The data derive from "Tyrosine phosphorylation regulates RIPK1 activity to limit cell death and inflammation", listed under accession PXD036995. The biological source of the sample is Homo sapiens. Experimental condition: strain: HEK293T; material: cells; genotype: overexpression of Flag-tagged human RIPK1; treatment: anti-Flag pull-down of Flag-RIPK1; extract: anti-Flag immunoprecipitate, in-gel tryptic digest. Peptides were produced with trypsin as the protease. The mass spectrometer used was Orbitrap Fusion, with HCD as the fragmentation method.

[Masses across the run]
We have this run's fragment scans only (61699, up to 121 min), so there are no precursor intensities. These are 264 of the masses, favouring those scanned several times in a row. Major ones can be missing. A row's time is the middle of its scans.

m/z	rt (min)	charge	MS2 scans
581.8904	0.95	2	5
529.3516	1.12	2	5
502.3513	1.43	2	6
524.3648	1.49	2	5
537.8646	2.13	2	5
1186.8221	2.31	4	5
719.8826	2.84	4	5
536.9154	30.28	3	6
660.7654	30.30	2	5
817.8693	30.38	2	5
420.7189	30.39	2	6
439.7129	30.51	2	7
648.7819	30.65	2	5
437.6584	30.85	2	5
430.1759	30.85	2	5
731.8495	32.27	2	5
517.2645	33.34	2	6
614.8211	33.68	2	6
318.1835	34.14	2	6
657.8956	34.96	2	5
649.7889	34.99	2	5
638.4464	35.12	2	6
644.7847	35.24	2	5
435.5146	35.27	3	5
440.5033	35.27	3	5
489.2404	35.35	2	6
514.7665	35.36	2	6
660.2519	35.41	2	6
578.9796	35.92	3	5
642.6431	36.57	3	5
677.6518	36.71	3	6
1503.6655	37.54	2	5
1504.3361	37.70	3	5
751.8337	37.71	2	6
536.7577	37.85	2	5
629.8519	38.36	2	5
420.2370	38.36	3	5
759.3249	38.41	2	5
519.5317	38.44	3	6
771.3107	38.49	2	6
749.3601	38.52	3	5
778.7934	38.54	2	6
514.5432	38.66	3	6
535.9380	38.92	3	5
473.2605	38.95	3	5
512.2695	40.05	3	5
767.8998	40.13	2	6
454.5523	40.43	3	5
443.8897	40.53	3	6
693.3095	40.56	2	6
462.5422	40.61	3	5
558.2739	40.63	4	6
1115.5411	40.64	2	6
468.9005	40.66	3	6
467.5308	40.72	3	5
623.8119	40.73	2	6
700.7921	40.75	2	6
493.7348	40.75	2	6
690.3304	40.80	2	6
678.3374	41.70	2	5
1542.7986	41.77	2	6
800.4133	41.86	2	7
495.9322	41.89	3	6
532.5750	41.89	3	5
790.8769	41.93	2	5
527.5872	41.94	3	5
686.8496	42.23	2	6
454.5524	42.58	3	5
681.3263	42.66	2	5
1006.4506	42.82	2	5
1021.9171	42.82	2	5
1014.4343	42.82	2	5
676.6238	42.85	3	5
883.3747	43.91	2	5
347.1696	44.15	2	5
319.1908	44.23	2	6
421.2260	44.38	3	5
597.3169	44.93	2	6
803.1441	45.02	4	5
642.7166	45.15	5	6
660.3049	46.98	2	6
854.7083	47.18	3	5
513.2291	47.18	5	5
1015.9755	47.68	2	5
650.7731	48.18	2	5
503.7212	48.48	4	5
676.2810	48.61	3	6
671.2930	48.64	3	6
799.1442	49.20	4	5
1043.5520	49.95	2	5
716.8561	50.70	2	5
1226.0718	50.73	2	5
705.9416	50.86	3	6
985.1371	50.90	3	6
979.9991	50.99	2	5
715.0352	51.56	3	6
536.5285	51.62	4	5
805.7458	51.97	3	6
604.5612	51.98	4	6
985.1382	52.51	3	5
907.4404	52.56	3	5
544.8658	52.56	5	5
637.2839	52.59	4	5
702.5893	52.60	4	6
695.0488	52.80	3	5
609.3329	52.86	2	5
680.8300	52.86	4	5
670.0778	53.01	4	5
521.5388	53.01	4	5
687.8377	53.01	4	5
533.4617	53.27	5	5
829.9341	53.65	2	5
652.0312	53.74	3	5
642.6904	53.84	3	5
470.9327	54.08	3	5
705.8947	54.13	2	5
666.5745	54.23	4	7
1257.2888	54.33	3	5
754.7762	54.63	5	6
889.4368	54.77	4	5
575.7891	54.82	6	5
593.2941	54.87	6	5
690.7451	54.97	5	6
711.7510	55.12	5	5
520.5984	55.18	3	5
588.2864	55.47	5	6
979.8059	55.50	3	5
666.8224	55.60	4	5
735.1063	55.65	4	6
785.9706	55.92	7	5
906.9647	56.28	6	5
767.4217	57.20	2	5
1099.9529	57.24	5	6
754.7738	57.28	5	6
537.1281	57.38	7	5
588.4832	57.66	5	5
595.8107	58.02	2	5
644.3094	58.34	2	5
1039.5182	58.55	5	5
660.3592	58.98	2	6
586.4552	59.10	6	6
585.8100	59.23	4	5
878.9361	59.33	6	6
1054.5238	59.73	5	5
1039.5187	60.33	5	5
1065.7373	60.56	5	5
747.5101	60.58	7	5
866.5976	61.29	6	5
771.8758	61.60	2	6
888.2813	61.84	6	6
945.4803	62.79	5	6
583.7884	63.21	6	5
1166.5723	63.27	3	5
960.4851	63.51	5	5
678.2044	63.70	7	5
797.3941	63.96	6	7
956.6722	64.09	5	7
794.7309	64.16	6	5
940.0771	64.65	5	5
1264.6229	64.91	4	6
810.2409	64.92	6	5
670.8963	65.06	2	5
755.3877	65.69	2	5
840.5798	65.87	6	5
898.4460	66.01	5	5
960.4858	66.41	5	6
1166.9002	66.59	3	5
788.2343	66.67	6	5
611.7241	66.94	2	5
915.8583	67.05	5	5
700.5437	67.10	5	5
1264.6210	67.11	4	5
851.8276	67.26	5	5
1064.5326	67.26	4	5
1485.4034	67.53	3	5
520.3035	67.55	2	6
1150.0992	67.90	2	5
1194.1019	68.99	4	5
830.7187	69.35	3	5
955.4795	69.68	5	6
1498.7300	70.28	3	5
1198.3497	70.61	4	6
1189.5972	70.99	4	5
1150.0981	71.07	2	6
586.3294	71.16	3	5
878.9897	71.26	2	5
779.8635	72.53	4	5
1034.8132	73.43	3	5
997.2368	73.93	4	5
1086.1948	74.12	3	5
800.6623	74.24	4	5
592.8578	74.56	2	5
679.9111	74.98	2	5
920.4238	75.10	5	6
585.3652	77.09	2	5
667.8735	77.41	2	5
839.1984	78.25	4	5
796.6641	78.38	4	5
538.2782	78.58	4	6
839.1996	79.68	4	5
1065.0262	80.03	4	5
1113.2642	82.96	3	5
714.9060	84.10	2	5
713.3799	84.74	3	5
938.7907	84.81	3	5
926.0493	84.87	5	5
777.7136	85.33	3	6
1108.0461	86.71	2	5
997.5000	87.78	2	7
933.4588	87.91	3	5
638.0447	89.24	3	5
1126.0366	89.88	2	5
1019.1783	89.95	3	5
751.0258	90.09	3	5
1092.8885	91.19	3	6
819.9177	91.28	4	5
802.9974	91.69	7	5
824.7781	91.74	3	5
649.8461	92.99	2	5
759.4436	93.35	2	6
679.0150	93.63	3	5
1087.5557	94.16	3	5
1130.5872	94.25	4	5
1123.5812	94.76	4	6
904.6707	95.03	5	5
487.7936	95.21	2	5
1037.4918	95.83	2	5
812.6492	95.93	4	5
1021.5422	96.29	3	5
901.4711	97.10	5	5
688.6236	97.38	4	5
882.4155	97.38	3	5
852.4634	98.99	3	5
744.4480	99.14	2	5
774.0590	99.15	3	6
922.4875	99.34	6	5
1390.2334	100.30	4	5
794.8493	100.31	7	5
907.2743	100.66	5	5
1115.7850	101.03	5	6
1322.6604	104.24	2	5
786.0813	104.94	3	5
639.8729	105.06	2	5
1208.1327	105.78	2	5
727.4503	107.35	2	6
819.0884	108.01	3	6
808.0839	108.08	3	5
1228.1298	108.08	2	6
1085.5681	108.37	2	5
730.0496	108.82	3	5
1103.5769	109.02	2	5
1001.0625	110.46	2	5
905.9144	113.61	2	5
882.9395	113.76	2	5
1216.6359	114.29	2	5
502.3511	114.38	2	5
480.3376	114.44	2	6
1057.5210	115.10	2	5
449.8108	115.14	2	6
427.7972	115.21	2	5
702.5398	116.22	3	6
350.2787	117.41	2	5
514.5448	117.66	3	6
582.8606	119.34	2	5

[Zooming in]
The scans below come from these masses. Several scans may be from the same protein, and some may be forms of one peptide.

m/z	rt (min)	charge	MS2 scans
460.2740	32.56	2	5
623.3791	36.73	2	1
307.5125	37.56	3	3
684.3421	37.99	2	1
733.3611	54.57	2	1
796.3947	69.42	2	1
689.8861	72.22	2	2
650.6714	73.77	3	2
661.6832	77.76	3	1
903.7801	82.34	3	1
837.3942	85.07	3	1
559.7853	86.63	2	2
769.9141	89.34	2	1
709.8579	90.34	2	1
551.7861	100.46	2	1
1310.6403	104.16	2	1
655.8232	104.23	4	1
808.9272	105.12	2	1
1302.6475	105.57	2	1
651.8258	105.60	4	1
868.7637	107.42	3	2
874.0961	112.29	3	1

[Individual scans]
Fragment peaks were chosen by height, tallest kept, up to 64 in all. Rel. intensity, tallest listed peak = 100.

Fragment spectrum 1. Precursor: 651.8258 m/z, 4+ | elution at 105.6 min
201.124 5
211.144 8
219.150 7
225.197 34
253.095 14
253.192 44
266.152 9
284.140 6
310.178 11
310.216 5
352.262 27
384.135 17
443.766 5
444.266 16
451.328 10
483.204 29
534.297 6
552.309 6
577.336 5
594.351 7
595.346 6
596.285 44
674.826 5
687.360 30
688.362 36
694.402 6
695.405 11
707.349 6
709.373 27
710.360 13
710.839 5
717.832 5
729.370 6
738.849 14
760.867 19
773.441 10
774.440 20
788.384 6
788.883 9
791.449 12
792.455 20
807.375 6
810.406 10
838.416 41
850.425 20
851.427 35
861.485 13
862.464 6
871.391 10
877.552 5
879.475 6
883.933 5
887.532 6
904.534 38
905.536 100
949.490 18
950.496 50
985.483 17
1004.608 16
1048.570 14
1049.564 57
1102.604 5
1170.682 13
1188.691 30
Candidates, best first: unknown

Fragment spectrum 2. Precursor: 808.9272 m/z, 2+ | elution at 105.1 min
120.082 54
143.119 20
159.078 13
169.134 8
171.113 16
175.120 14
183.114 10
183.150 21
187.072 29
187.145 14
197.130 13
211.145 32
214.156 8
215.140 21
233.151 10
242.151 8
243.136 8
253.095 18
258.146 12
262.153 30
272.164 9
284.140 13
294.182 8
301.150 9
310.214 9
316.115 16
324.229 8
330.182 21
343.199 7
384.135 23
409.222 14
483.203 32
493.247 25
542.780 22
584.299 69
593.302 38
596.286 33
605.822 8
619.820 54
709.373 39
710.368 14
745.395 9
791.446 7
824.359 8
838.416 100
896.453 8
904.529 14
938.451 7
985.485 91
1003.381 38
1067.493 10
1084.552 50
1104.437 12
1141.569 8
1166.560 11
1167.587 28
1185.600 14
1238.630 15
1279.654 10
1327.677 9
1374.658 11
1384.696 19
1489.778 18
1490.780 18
Candidates, best first:
1. DHMVLLEFVTAAGIT [high, 99%]
Protein: Green fluorescent protein (GFP, P42212, Aequorea victoria)
Peak assignments: imm. F at 120.082 | int(GI-CO) at 143.119 | int(GI) at 171.113 | y2-H2O at 215.140 | y2 at 233.151 | int(AGI) at 242.151 | int(LE) at 243.136 | b2 at 253.095 | y3-H2O at 272.164 | int(TAAG) at 301.150 | y4-H2O at 343.199 | b3 at 384.135 | b4 at 483.203 | b8 2+ at 493.247 | b9 2+ at 542.780 | b10-H2O 2+ at 584.299 | b10 2+ at 593.302 | b5 at 596.286 | b11-H2O 2+ at 619.820 | b6 at 709.373 | b7 at 838.416 | b8 at 985.485 | b9 at 1084.552 | b10-H2O at 1167.587 | b10 at 1185.600 | b11-H2O at 1238.630 | b12 at 1327.677 | b13 at 1384.696

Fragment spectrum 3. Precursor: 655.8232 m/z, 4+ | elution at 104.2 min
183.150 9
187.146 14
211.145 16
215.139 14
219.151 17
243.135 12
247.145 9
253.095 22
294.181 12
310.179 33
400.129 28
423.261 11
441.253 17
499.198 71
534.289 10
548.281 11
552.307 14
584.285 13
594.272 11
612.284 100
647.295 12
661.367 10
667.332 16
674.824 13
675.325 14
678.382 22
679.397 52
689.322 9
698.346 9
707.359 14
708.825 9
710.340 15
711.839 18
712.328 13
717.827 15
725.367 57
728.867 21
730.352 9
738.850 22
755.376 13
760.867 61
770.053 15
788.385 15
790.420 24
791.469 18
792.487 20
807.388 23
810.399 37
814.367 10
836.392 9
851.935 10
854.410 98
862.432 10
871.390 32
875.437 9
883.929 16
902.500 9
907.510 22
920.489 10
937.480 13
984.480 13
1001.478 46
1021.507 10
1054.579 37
Candidates, best first: no peptide assigned

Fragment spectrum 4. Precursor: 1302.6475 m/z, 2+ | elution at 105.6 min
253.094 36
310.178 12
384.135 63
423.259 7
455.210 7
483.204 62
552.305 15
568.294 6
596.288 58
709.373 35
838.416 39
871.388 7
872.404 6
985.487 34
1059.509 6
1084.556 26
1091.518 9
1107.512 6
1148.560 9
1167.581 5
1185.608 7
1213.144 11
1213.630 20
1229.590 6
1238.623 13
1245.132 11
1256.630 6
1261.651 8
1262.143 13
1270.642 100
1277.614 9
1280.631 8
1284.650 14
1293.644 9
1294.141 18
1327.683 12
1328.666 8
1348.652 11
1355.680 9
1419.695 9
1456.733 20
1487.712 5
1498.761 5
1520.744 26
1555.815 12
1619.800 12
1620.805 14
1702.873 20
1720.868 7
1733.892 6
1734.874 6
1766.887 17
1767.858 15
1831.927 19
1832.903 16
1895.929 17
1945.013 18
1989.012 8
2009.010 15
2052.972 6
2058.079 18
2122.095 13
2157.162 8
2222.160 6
Candidates, best first: unassigned

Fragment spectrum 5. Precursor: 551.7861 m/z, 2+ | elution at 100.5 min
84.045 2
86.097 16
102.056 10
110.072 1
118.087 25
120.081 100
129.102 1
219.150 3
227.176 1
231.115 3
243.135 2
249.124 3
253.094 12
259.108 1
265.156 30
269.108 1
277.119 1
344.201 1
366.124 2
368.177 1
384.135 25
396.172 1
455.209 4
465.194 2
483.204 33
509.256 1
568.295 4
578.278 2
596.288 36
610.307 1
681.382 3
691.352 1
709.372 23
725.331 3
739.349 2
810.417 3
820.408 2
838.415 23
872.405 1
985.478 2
Relative to scan 2, the neutral mass is about 514.28 Da lighter. Shared peaks include scan 2's b2, b3, b4, b5, b6, b7 and b8.
Candidates, best first:
1. DHMVLLEFV [high, 99%]
Protein: Green fluorescent protein (GFP, P42212, Aequorea victoria)
Peak assignments: imm. E-H2O at 84.045 | imm. L/I at 86.097 | imm. E at 102.056 | imm. H at 110.072 | y1 at 118.087 | imm. F at 120.081 | int(LL) at 227.176 | int(MV) at 231.115 | int(LE) at 243.135 | int(EF-CO) at 249.124 | b2 at 253.094 | int(EF-H2O) at 259.108 | y2 at 265.156 | int(HM) at 269.108 | int(EF) at 277.119 | int(MVL) at 344.201 | b3-H2O at 366.124 | int(HMV) at 368.177 | b3 at 384.135 | a4 at 455.209 | b4-H2O at 465.194 | b4 at 483.204 | a5 at 568.295 | b5-H2O at 578.278 | b5 at 596.288 | a6 at 681.382 | b6 at 709.372 | a7 at 810.417 | b7-H2O at 820.408 | b7 at 838.415 | b8 at 985.478

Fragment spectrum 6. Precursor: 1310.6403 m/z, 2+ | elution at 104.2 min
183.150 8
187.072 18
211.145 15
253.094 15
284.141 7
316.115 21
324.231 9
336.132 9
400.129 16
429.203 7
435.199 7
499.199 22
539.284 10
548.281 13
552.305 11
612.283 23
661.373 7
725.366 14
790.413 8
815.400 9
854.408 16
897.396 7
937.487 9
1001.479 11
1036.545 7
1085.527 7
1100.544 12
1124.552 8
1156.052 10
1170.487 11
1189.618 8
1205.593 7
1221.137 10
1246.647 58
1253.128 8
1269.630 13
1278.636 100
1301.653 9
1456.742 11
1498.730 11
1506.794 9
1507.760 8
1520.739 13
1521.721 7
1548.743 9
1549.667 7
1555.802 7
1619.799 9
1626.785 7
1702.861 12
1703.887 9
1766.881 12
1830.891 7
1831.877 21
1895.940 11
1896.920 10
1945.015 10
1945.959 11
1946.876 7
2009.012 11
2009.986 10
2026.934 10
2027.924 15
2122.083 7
Candidates, best first: not identified

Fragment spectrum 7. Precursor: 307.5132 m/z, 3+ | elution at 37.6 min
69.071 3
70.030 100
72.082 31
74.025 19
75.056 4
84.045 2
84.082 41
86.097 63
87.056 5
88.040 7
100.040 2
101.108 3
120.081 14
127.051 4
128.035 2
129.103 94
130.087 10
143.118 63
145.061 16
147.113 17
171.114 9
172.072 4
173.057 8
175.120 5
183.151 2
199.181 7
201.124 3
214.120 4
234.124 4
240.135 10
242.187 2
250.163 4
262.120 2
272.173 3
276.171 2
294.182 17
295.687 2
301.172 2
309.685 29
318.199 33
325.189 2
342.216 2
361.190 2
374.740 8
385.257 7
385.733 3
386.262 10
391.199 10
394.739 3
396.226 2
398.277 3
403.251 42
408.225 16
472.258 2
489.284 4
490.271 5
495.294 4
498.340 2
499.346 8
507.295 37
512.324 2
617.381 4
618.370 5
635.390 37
Candidates, best first:
1. N[Deamidated]GIKVNFK [high, 99%]
Protein: Green fluorescent protein (GFP, P42212, Aequorea victoria)
Peak assignments: imm. V at 72.082 | imm. K-NH3 at 84.082 | imm. L/I at 86.097 | imm. N at 87.056 | a1 at 88.040 | imm. K at 101.108 | imm. F at 120.081 | y1-H2O at 129.103 | y1-NH3 at 130.087 | int(GI-CO) at 143.118 | a2 at 145.061 | y1 at 147.113 | int(GI) at 171.114 | b2 at 173.057 | int(VN) at 214.120 | int(NF-CO) at 234.124 | int(IK) at 242.187 | y6 3+ at 250.163 | int(NF) at 262.120 | y2-H2O at 276.171 | y2 at 294.182 | y5-NH3 2+ at 309.685 | y5 2+ at 318.199 | int(KVN) at 342.216 | int(VNF) at 361.190 | y6 2+ at 374.740 | y3-NH3 at 391.199 | y7-NH3 2+ at 394.739 | b4-H2O at 396.226 | int(GIKV) at 398.277 | y7 2+ at 403.251 | y3 at 408.225 | y4-H2O at 489.284 | y4-NH3 at 490.271 | b5-H2O at 495.294 | y4 at 507.295 | y5-NH3 at 618.370 | y5 at 635.390

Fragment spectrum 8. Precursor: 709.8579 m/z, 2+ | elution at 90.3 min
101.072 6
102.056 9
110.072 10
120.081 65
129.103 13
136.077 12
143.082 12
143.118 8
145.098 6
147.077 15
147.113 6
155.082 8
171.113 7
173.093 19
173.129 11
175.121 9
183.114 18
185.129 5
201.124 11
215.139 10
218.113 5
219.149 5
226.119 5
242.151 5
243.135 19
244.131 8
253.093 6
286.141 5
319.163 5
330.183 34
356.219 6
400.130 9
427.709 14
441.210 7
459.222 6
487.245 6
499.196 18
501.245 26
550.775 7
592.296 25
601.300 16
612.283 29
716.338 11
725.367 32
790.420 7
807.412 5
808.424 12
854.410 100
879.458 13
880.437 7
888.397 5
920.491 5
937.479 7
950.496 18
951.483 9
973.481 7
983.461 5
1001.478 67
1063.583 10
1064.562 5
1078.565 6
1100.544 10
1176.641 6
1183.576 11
Candidates, best first:
1. DHM[Oxidation]VLLEFVTAAG [high, 99%]
Protein: Green fluorescent protein (GFP, P42212, Aequorea victoria)
Peak assignments: imm. E at 102.056 | imm. H at 110.072 | imm. F at 120.081 | int(AA) at 143.082 | int(TA-CO) at 145.098 | y2 at 147.077 | int(TA-H2O) at 155.082 | int(TA) at 173.093 | int(VT-CO) at 173.129 | int(VT-H2O) at 183.114 | int(VT) at 201.124 | int(LE-CO) at 215.139 | y3 at 218.113 | int(TAA-H2O) at 226.119 | int(LE) at 243.135 | int(TAA) at 244.131 | b2 at 253.093 | y4 at 319.163 | int(LLE) at 356.219 | b3 at 400.130 | b7 2+ at 427.709 | b4 at 499.196 | b8 2+ at 501.245 | b9 2+ at 550.775 | b10-H2O 2+ at 592.296 | b10 2+ at 601.300 | b5 at 612.283 | b6 at 725.367 | b7 at 854.410 | b8-CH4SO at 937.479 | a8 at 973.481 | b8-H2O at 983.461 | b8 at 1001.478 | b9 at 1100.544 | b10-H2O at 1183.576

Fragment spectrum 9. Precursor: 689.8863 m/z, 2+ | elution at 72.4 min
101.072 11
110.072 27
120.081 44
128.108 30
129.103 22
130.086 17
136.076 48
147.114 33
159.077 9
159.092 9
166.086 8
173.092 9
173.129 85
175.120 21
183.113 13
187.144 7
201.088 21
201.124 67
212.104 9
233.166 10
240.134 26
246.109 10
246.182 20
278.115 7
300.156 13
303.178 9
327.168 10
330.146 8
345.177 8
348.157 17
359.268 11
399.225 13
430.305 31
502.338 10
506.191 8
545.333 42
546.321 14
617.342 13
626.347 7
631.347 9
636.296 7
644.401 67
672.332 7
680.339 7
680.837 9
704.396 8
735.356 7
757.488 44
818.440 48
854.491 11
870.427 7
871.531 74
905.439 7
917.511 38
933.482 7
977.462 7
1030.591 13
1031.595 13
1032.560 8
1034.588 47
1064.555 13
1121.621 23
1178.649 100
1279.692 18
Candidates, best first:
1. TVC[Carbamidomethyl]M[Oxidation]KVLREVK [medium, 65%]
Protein: Eukaryotic translation initiation factor 2-alpha kinase 1 (EIF2AK1, Q9BQI3), if the peptide is right
Peak assignments: y1-H2O at 129.103 | y1-NH3 at 130.086 | y1 at 147.114 | a2 at 173.129 | b2-H2O at 183.113 | b2 at 201.124 | y2 at 246.182 | b5 at 636.296 | b6 at 735.356 | y9 at 1178.649

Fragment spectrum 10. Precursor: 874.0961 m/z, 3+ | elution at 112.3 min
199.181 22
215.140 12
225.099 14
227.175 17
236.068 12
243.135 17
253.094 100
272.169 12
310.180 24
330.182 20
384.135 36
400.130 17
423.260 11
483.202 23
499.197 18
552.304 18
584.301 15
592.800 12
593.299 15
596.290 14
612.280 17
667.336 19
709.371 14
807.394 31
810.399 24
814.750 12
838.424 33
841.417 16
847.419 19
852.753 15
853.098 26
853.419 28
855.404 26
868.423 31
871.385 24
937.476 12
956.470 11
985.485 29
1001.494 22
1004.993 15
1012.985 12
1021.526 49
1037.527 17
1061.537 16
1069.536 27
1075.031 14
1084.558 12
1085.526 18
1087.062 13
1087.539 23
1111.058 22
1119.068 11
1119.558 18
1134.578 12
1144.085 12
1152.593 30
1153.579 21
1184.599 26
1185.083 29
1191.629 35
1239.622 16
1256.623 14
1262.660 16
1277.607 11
Candidates, best first: no reliable match

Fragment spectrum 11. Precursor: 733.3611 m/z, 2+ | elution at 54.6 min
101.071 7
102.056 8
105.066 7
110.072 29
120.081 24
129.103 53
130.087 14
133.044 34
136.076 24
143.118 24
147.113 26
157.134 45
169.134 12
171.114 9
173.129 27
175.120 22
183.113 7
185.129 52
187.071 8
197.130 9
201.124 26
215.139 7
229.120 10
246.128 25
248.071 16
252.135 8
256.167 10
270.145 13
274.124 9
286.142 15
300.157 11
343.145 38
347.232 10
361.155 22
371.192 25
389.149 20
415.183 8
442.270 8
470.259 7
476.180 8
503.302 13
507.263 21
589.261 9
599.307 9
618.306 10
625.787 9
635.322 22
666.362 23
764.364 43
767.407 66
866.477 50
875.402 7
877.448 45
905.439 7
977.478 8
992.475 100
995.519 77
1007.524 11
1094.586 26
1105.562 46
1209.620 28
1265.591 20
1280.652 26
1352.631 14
Candidates, best first:
1. LSC[Carbamidomethyl]LDLEQC[Carbamidomethyl]SLK [high, 99%]
Protein: Mucosa-associated lymphoid tissue lymphoma translocation protein 1 (MALT1, Q9UDY8)
Peak assignments: imm. Q at 101.071 | imm. E at 102.056 | y1-H2O at 129.103 | y1-NH3 at 130.087 | imm. C(cam) at 133.044 | y1 at 147.113 | a2 at 173.129 | b2-H2O at 183.113 | b2 at 201.124 | b3-H2O at 343.145 | y3 at 347.232 | b3 at 361.155 | int(C[Carbamidomethyl]LD) at 389.149 | int(SC[Carbamidomethyl]LD) at 476.180 | y4 at 507.263 | b5 at 589.261 | y5 at 635.322 | y6 at 764.364 | y7 at 877.448 | y8 at 992.475 | y9 at 1105.562 | y10 at 1265.591 | y11 at 1352.631
Probably mixed in: ALADVEVTYTVQR, charge 2, m/z 732.89; its peaks: y1 at 175.120 | b2 at 185.129 | b3 at 256.167 | b4 at 371.192 | b5 at 470.259 | b6 at 599.307 | y5 at 666.362 | y6 at 767.407 | y7 at 866.477 | y8 at 995.519 | y9 at 1094.586 | y10 at 1209.620 | y11 at 1280.652

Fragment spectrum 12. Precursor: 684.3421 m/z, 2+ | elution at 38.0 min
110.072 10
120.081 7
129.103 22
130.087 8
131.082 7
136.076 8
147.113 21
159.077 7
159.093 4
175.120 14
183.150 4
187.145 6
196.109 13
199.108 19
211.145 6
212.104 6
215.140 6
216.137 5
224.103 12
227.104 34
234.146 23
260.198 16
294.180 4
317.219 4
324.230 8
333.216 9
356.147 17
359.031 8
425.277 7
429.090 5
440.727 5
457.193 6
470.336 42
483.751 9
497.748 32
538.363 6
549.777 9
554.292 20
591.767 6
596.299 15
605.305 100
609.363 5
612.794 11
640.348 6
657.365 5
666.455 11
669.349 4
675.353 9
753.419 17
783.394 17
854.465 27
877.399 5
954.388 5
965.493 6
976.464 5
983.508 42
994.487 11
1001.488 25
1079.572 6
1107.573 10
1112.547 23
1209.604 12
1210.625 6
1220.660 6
Candidates, best first:
1. GTPEETGSYLVSK [high, 99%]
Protein: Mucosa-associated lymphoid tissue lymphoma translocation protein 1 (MALT1, Q9UDY8)
Peak assignments: y1-H2O at 129.103 | y1-NH3 at 130.087 | a2 at 131.082 | imm. Y at 136.076 | y1 at 147.113 | b2 at 159.077 | int(TP) at 199.108 | y2-H2O at 216.137 | int(PE) at 227.104 | y2 at 234.146 | y3 at 333.216 | int(PEE) at 356.147 | int(TPEE) at 457.193 | y11-H2O 2+ at 596.299 | y11 2+ at 605.305 | y5 at 609.363 | y7 at 753.419 | y8 at 854.465 | y9-H2O at 965.493 | y9 at 983.508 | y10 at 1112.547 | y11 at 1209.604

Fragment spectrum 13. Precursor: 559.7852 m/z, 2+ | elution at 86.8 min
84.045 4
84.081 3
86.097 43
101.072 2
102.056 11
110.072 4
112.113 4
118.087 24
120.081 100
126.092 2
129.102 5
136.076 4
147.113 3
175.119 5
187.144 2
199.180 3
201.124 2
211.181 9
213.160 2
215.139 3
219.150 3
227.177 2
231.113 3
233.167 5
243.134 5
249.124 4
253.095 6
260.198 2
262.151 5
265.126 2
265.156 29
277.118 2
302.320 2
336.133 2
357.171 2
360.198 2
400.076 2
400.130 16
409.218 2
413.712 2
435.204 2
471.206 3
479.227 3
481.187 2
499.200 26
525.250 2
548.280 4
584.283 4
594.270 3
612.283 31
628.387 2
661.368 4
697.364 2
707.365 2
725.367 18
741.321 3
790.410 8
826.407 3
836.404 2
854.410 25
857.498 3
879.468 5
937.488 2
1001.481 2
Relative to scan 5, this peptide measures about 16.00 Da heavier. Shared peaks include scan 5's b2, y1 and y2. Shifted by that mass: scan 5's b3 to 400.130, b4 to 499.200, b5 to 612.283, b6 to 725.367, b7 to 854.410.
Candidates, best first:
1. DHM[Oxidation]VLLEFV [high, 99%]
Protein: Green fluorescent protein (GFP, P42212, Aequorea victoria)
Peak assignments: imm. E-H2O at 84.045 | imm. L/I at 86.097 | imm. E at 102.056 | imm. H at 110.072 | y1 at 118.087 | imm. F at 120.081 | int(LL-CO) at 199.180 | int(VL) at 213.160 | int(LE-CO) at 215.139 | int(LL) at 227.177 | int(LE) at 243.134 | int(EF-CO) at 249.124 | b2 at 253.095 | y2 at 265.156 | int(EF) at 277.118 | b3-CH4SO at 336.133 | int(M[Oxidation]VL) at 360.198 | b3 at 400.130 | b4-CH4SO at 435.204 | a4 at 471.206 | b4-H2O at 481.187 | b4 at 499.200 | b5-H2O at 594.270 | b5 at 612.283 | b6-CH4SO at 661.368 | b6-H2O at 707.365 | b6 at 725.367 | b7-CH4SO at 790.410 | b7-H2O at 836.404 | b7 at 854.410 | b8-CH4SO at 937.488 | b8 at 1001.481

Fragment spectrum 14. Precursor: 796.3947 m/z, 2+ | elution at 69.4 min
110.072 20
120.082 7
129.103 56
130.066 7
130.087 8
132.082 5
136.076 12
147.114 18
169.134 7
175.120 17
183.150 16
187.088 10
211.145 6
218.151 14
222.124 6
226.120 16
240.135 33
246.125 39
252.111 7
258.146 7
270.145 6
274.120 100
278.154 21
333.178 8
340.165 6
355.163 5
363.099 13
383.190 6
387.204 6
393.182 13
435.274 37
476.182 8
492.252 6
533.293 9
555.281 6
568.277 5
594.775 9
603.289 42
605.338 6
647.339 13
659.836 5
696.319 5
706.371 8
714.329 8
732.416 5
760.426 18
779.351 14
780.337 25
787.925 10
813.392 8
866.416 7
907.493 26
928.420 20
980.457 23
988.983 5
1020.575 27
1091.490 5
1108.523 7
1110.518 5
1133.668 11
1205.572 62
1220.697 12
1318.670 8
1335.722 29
Candidates, best first:
1. SWLPQNC[Carbamidomethyl]TLVDMK [fairly high, 90%]
Protein: Bifunctional phosphoribosylaminoimidazole carboxylase/phosphoribosylaminoimidazole succinocarboxamide synthetase (PAICS, P22234)
Peak assignments: y1-H2O at 129.103 | y1-NH3 at 130.087 | y1 at 147.114 | a2 at 246.125 | b2 at 274.120 | y2 at 278.154 | int(PQN) at 340.165 | b3 at 387.204 | y3 at 393.182 | y4 at 492.252 | y10-NH3 2+ at 594.775 | y10 2+ at 603.289 | y5 at 605.338 | y11 2+ at 659.836 | int(PQNC[Carbamidomethyl]TL) at 714.329 | y7 at 866.416 | y8 at 980.457 | y9-NH3 at 1091.490 | y9 at 1108.523 | y10 at 1205.572 | y11 at 1318.670

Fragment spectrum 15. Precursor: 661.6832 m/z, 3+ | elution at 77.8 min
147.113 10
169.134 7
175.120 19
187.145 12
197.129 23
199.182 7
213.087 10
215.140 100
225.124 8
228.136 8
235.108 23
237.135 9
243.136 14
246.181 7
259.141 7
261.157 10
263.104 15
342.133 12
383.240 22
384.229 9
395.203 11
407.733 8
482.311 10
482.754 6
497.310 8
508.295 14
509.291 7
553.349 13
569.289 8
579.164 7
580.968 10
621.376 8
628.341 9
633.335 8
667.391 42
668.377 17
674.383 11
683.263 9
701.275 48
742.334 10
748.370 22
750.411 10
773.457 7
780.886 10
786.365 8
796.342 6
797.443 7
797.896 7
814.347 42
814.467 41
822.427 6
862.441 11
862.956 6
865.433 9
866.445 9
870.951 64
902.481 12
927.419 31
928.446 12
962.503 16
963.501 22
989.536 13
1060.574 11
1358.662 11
Candidates, best first:
1. EIPN[Deamidated]GNTSELIFNAVHVK [medium, 75%]
2. EIPNGN[Deamidated]TSELIFNAVHVK [very low, 15%]
Protein: Mucosa-associated lymphoid tissue lymphoma translocation protein 1 (MALT1, Q9UDY8)
Peak assignments for the leading candidate: y1 at 147.113 | int(PN[Deamidated]) at 213.087 | a2 at 215.140 | b2-H2O at 225.124 | int(VH) at 237.135 | b2 at 243.136 | y2 at 246.181 | y3 at 383.240 | y7 2+ at 407.733 | y4 at 482.311 | y5 at 553.349 | y16 3+ at 580.968 | y6 at 667.391 | a8 at 786.365 | b8-H2O at 796.342 | y7-NH3 at 797.443 | b8 at 814.347 | y7 at 814.467 | y15 2+ at 822.427 | y16-NH3 2+ at 862.441 | y16 2+ at 870.951

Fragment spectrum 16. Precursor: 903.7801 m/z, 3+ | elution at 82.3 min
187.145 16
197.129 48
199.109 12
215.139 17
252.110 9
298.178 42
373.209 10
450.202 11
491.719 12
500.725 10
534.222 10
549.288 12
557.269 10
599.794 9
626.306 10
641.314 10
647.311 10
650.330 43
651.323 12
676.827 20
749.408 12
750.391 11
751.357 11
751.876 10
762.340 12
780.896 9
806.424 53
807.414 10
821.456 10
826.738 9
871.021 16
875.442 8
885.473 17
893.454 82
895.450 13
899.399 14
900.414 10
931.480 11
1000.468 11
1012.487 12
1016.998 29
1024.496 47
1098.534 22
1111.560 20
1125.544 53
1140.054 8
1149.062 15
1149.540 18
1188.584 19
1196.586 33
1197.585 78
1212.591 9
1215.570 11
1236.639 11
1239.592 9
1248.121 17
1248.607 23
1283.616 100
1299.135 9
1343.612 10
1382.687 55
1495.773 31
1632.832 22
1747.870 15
Candidates, best first: unidentified

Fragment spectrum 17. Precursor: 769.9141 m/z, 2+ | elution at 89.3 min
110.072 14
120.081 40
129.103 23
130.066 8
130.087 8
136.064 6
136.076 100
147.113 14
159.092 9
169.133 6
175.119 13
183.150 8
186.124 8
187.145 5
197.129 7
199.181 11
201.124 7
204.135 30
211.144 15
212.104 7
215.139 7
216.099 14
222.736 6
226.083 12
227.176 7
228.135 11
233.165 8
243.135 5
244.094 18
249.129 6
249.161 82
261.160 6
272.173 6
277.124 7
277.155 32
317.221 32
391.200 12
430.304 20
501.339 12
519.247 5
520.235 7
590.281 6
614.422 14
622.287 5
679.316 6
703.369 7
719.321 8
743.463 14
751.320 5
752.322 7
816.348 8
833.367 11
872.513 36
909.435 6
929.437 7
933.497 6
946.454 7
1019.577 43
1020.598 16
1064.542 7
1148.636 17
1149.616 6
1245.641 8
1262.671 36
Candidates, best first:
1. YLNEFEELAILGK [high, 99%]
Protein: Eukaryotic translation initiation factor 2-alpha kinase 1 (EIF2AK1, Q9BQI3)
Peak assignments: imm. F at 120.081 | y1-H2O at 129.103 | y1-NH3 at 130.087 | imm. Y at 136.076 | y1 at 147.113 | y2-H2O at 186.124 | int(IL-CO) at 199.181 | y2 at 204.135 | int(EL-CO) at 215.139 | int(NE-CO) at 216.099 | int(NE-H2O) at 226.083 | int(IL) at 227.176 | int(LN) at 228.135 | int(EL) at 243.135 | int(NE) at 244.094 | a2 at 249.161 | b2 at 277.155 | y3 at 317.221 | b3 at 391.200 | y4 at 430.304 | y5 at 501.339 | int(FEEL) at 519.247 | b4 at 520.235 | y6 at 614.422 | y7 at 743.463 | y8 at 872.513 | y9 at 1019.577 | y10 at 1148.636 | y11-NH3 at 1245.641 | y11 at 1262.671

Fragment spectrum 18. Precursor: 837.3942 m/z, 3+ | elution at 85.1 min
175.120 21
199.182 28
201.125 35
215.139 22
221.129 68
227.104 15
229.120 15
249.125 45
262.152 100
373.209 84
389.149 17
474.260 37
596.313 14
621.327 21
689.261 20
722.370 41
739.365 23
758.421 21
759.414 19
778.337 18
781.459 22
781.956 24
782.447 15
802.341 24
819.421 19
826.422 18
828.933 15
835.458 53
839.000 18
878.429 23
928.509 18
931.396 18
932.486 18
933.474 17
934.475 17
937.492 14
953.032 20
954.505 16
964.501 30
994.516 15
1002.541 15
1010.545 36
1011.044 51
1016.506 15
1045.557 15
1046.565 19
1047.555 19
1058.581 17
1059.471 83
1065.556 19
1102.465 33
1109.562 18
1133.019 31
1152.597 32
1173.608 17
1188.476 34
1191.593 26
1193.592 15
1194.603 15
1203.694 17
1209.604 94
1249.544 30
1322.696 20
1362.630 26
Candidates, best first:
1. DLC[Carbamidomethyl]DGQLEGAEIGSTEITFTPEK [high, 99%]
Protein: RNA 3'-terminal phosphate cyclase (RTCA, O00442)
Peak assignments: a2 at 201.125 | b2 at 229.120 | y3 at 373.209 | b3 at 389.149 | y4 at 474.260 | y5 at 621.327 | b6 at 689.261 | y6 at 722.370 | b7 at 802.341 | y7 at 835.458 | b8 at 931.396 | y8 at 964.501 | y9-H2O at 1047.555 | y9 at 1065.556 | y21-NH3 2+ at 1133.019 | y10 at 1152.597 | b11 at 1188.476 | y11-H2O at 1191.593 | y11 at 1209.604 | y12 at 1322.696

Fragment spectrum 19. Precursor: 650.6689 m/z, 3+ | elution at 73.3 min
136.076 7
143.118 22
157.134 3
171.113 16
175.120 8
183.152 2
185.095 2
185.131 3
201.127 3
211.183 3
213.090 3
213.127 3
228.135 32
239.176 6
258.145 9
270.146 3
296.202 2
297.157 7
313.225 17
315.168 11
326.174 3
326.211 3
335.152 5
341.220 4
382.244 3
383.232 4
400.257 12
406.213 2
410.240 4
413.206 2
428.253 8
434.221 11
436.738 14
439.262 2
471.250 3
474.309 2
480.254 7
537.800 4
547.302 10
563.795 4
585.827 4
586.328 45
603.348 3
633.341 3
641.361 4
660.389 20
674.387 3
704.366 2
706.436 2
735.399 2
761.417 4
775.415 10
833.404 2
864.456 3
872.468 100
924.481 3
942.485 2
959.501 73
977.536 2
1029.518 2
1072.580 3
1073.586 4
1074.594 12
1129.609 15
Candidates, best first:
1. ALTDPIQGTEYSAESLVR [fairly high, 90%]
Protein: Mucosa-associated lymphoid tissue lymphoma translocation protein 1 (MALT1, Q9UDY8)
Peak assignments: imm. Y at 136.076 | a2 at 157.134 | y1 at 175.120 | b2 at 185.131 | y4 at 474.309 | y5-NH3 at 586.328 | y5 at 603.348 | y6 at 674.387 | y7 at 761.417 | y8 at 924.481
Probably mixed in: GLGLSPDLIVC[Carbamidomethyl]R, charge 2, m/z 650.36; its peaks: b2 at 171.113 | b3 at 228.135 | y2 at 335.152 | b4 at 341.220 | b5 at 428.253 | y3 at 434.221 | y4 at 547.302 | y5 at 660.389 | y6 at 775.415 | y7 at 872.468 | y8 at 959.501 | y9 at 1072.580 | y10 at 1129.609

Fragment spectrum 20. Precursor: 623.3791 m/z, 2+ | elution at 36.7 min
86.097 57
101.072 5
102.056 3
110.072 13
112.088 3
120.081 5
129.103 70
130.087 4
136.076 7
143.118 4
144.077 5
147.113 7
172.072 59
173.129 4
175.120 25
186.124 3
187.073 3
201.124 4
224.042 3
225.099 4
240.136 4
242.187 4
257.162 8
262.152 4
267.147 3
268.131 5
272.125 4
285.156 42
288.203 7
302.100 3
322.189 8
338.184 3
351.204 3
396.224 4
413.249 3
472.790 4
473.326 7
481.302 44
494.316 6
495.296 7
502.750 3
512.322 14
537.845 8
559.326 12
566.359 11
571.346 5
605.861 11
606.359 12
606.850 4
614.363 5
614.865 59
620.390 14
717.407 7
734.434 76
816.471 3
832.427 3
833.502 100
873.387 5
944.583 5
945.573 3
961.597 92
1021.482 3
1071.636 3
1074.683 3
Candidates, best first:
1. NGIKVNFK[Carbamidomethyl]IR [fairly high, 90%]
Protein: Green fluorescent protein (GFP, P42212, Aequorea victoria)
Peak assignments: imm. L/I at 86.097 | imm. R-NH3 at 112.088 | imm. F at 120.081 | a2 at 144.077 | b2 at 172.072 | y1 at 175.120 | int(IK) at 242.187 | a3 at 257.162 | b3-H2O at 267.147 | b3-NH3 at 268.131 | b3 at 285.156 | y2 at 288.203 | b4-NH3 at 396.224 | b4 at 413.249 | y7-NH3 2+ at 472.790 | y3 at 473.326 | y7 2+ at 481.302 | b5-NH3 at 495.296 | b5 at 512.322 | y8 2+ at 537.845 | y9 2+ at 566.359 | p-NH3 2+ at 614.865 | y4 at 620.390 | y5-NH3 at 717.407 | y5 at 734.434 | y6-NH3 at 816.471 | y6 at 833.502 | y7 at 961.597 | b9 at 1071.636 | y8 at 1074.683

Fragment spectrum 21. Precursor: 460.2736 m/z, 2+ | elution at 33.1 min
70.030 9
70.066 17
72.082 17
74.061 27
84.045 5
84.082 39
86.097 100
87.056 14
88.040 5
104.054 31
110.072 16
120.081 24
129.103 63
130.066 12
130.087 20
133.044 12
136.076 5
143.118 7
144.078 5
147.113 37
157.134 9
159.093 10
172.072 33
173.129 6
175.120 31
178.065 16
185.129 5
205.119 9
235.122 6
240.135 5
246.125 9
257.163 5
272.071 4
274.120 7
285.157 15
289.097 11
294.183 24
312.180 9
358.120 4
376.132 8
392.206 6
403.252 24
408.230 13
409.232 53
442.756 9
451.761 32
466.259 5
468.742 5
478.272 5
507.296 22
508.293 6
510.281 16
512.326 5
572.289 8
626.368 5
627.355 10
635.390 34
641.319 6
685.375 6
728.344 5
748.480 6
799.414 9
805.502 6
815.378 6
Compared with scan 7, the neutral mass is about 0.99 Da lighter. Recurring here: that scan's y1, y2, y3, y4, y5 and y7 2+. Shifted by that mass: that scan's b2 to 172.072.
Candidates, best first:
1. NGIKVNFK [high, 99%]
Protein: Green fluorescent protein (GFP, P42212, Aequorea victoria)
Peak assignments: imm. V at 72.082 | imm. K-NH3 at 84.082 | imm. L/I at 86.097 | a1 at 87.056 | imm. F at 120.081 | y1-H2O at 129.103 | y1-NH3 at 130.087 | a2 at 144.078 | y1 at 147.113 | b2 at 172.072 | a3 at 257.163 | b3 at 285.157 | y2 at 294.183 | y7 2+ at 403.252 | y3 at 408.230 | p-NH3 2+ at 451.761 | y4 at 507.296 | b5 at 512.326 | b6 at 626.368 | y5 at 635.390 | y6 at 748.480 | y7 at 805.502
Probably mixed in: C[Carbamidomethyl]QSWSSMTPHR, charge 3, m/z 459.53; its peaks: y1 at 175.120 | b2 at 289.097 | y2 at 312.180 | b3 at 376.132 | y3 at 409.232 | y4 at 510.281 | y5 at 641.319

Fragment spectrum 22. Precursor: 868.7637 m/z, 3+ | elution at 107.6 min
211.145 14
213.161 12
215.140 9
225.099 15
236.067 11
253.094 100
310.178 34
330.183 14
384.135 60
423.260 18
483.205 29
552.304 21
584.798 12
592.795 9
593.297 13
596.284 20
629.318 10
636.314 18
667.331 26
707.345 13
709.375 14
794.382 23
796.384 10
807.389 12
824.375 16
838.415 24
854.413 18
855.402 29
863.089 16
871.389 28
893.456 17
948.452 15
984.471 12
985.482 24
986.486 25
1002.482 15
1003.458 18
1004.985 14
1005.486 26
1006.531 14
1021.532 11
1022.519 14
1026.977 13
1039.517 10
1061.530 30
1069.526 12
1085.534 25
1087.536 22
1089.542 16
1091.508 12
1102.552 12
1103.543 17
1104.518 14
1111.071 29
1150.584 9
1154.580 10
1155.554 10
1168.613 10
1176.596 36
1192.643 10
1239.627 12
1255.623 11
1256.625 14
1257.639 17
Candidates, best first: unassigned

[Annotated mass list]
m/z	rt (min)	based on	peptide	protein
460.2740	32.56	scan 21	NGIKVNFK	GFP
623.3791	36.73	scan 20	NGIKVNFK[Carbamidomethyl]IR	GFP
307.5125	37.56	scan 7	N[Deamidated]GIKVNFK	GFP
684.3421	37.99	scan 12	GTPEETGSYLVSK	MALT1
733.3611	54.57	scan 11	LSC[Carbamidomethyl]LDLEQC[Carbamidomethyl]SLK	MALT1
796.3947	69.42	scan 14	SWLPQNC[Carbamidomethyl]TLVDMK	PAICS
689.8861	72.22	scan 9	TVC[Carbamidomethyl]M[Oxidation]KVLREVK (uncertain)	EIF2AK1, if the peptide is right
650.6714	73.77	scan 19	ALTDPIQGTEYSAESLVR	MALT1
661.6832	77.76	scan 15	EIPN[Deamidated]GNTSELIFNAVHVK (site uncertain)	MALT1
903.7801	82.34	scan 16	unknown	-
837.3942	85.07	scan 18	DLC[Carbamidomethyl]DGQLEGAEIGSTEITFTPEK	RTCA
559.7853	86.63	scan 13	DHM[Oxidation]VLLEFV	GFP
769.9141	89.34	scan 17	YLNEFEELAILGK	EIF2AK1
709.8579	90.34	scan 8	DHM[Oxidation]VLLEFVTAAG	GFP
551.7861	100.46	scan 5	DHMVLLEFV	GFP
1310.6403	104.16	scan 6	unknown	-
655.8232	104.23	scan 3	unknown	-
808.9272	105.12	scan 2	DHMVLLEFVTAAGIT	GFP
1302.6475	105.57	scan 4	unknown	-
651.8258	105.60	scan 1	unknown	-
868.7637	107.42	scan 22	unknown	-
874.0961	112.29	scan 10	unknown	-

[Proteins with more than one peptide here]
- Scans 2, 5, 7, 8, 13, 20 and 21: 5 peptides of Green fluorescent protein (GFP, P42212, Aequorea victoria). These scans cover residues 159-168 and 216-230 of its 238 residues.
- Scans 11, 12, 15 and 19: 4 peptides of Mucosa-associated lymphoid tissue lymphoma translocation protein 1 (MALT1, Q9UDY8). These scans cover residues 69-80, 166-183, 559-576 and 649-661 of its 824 residues.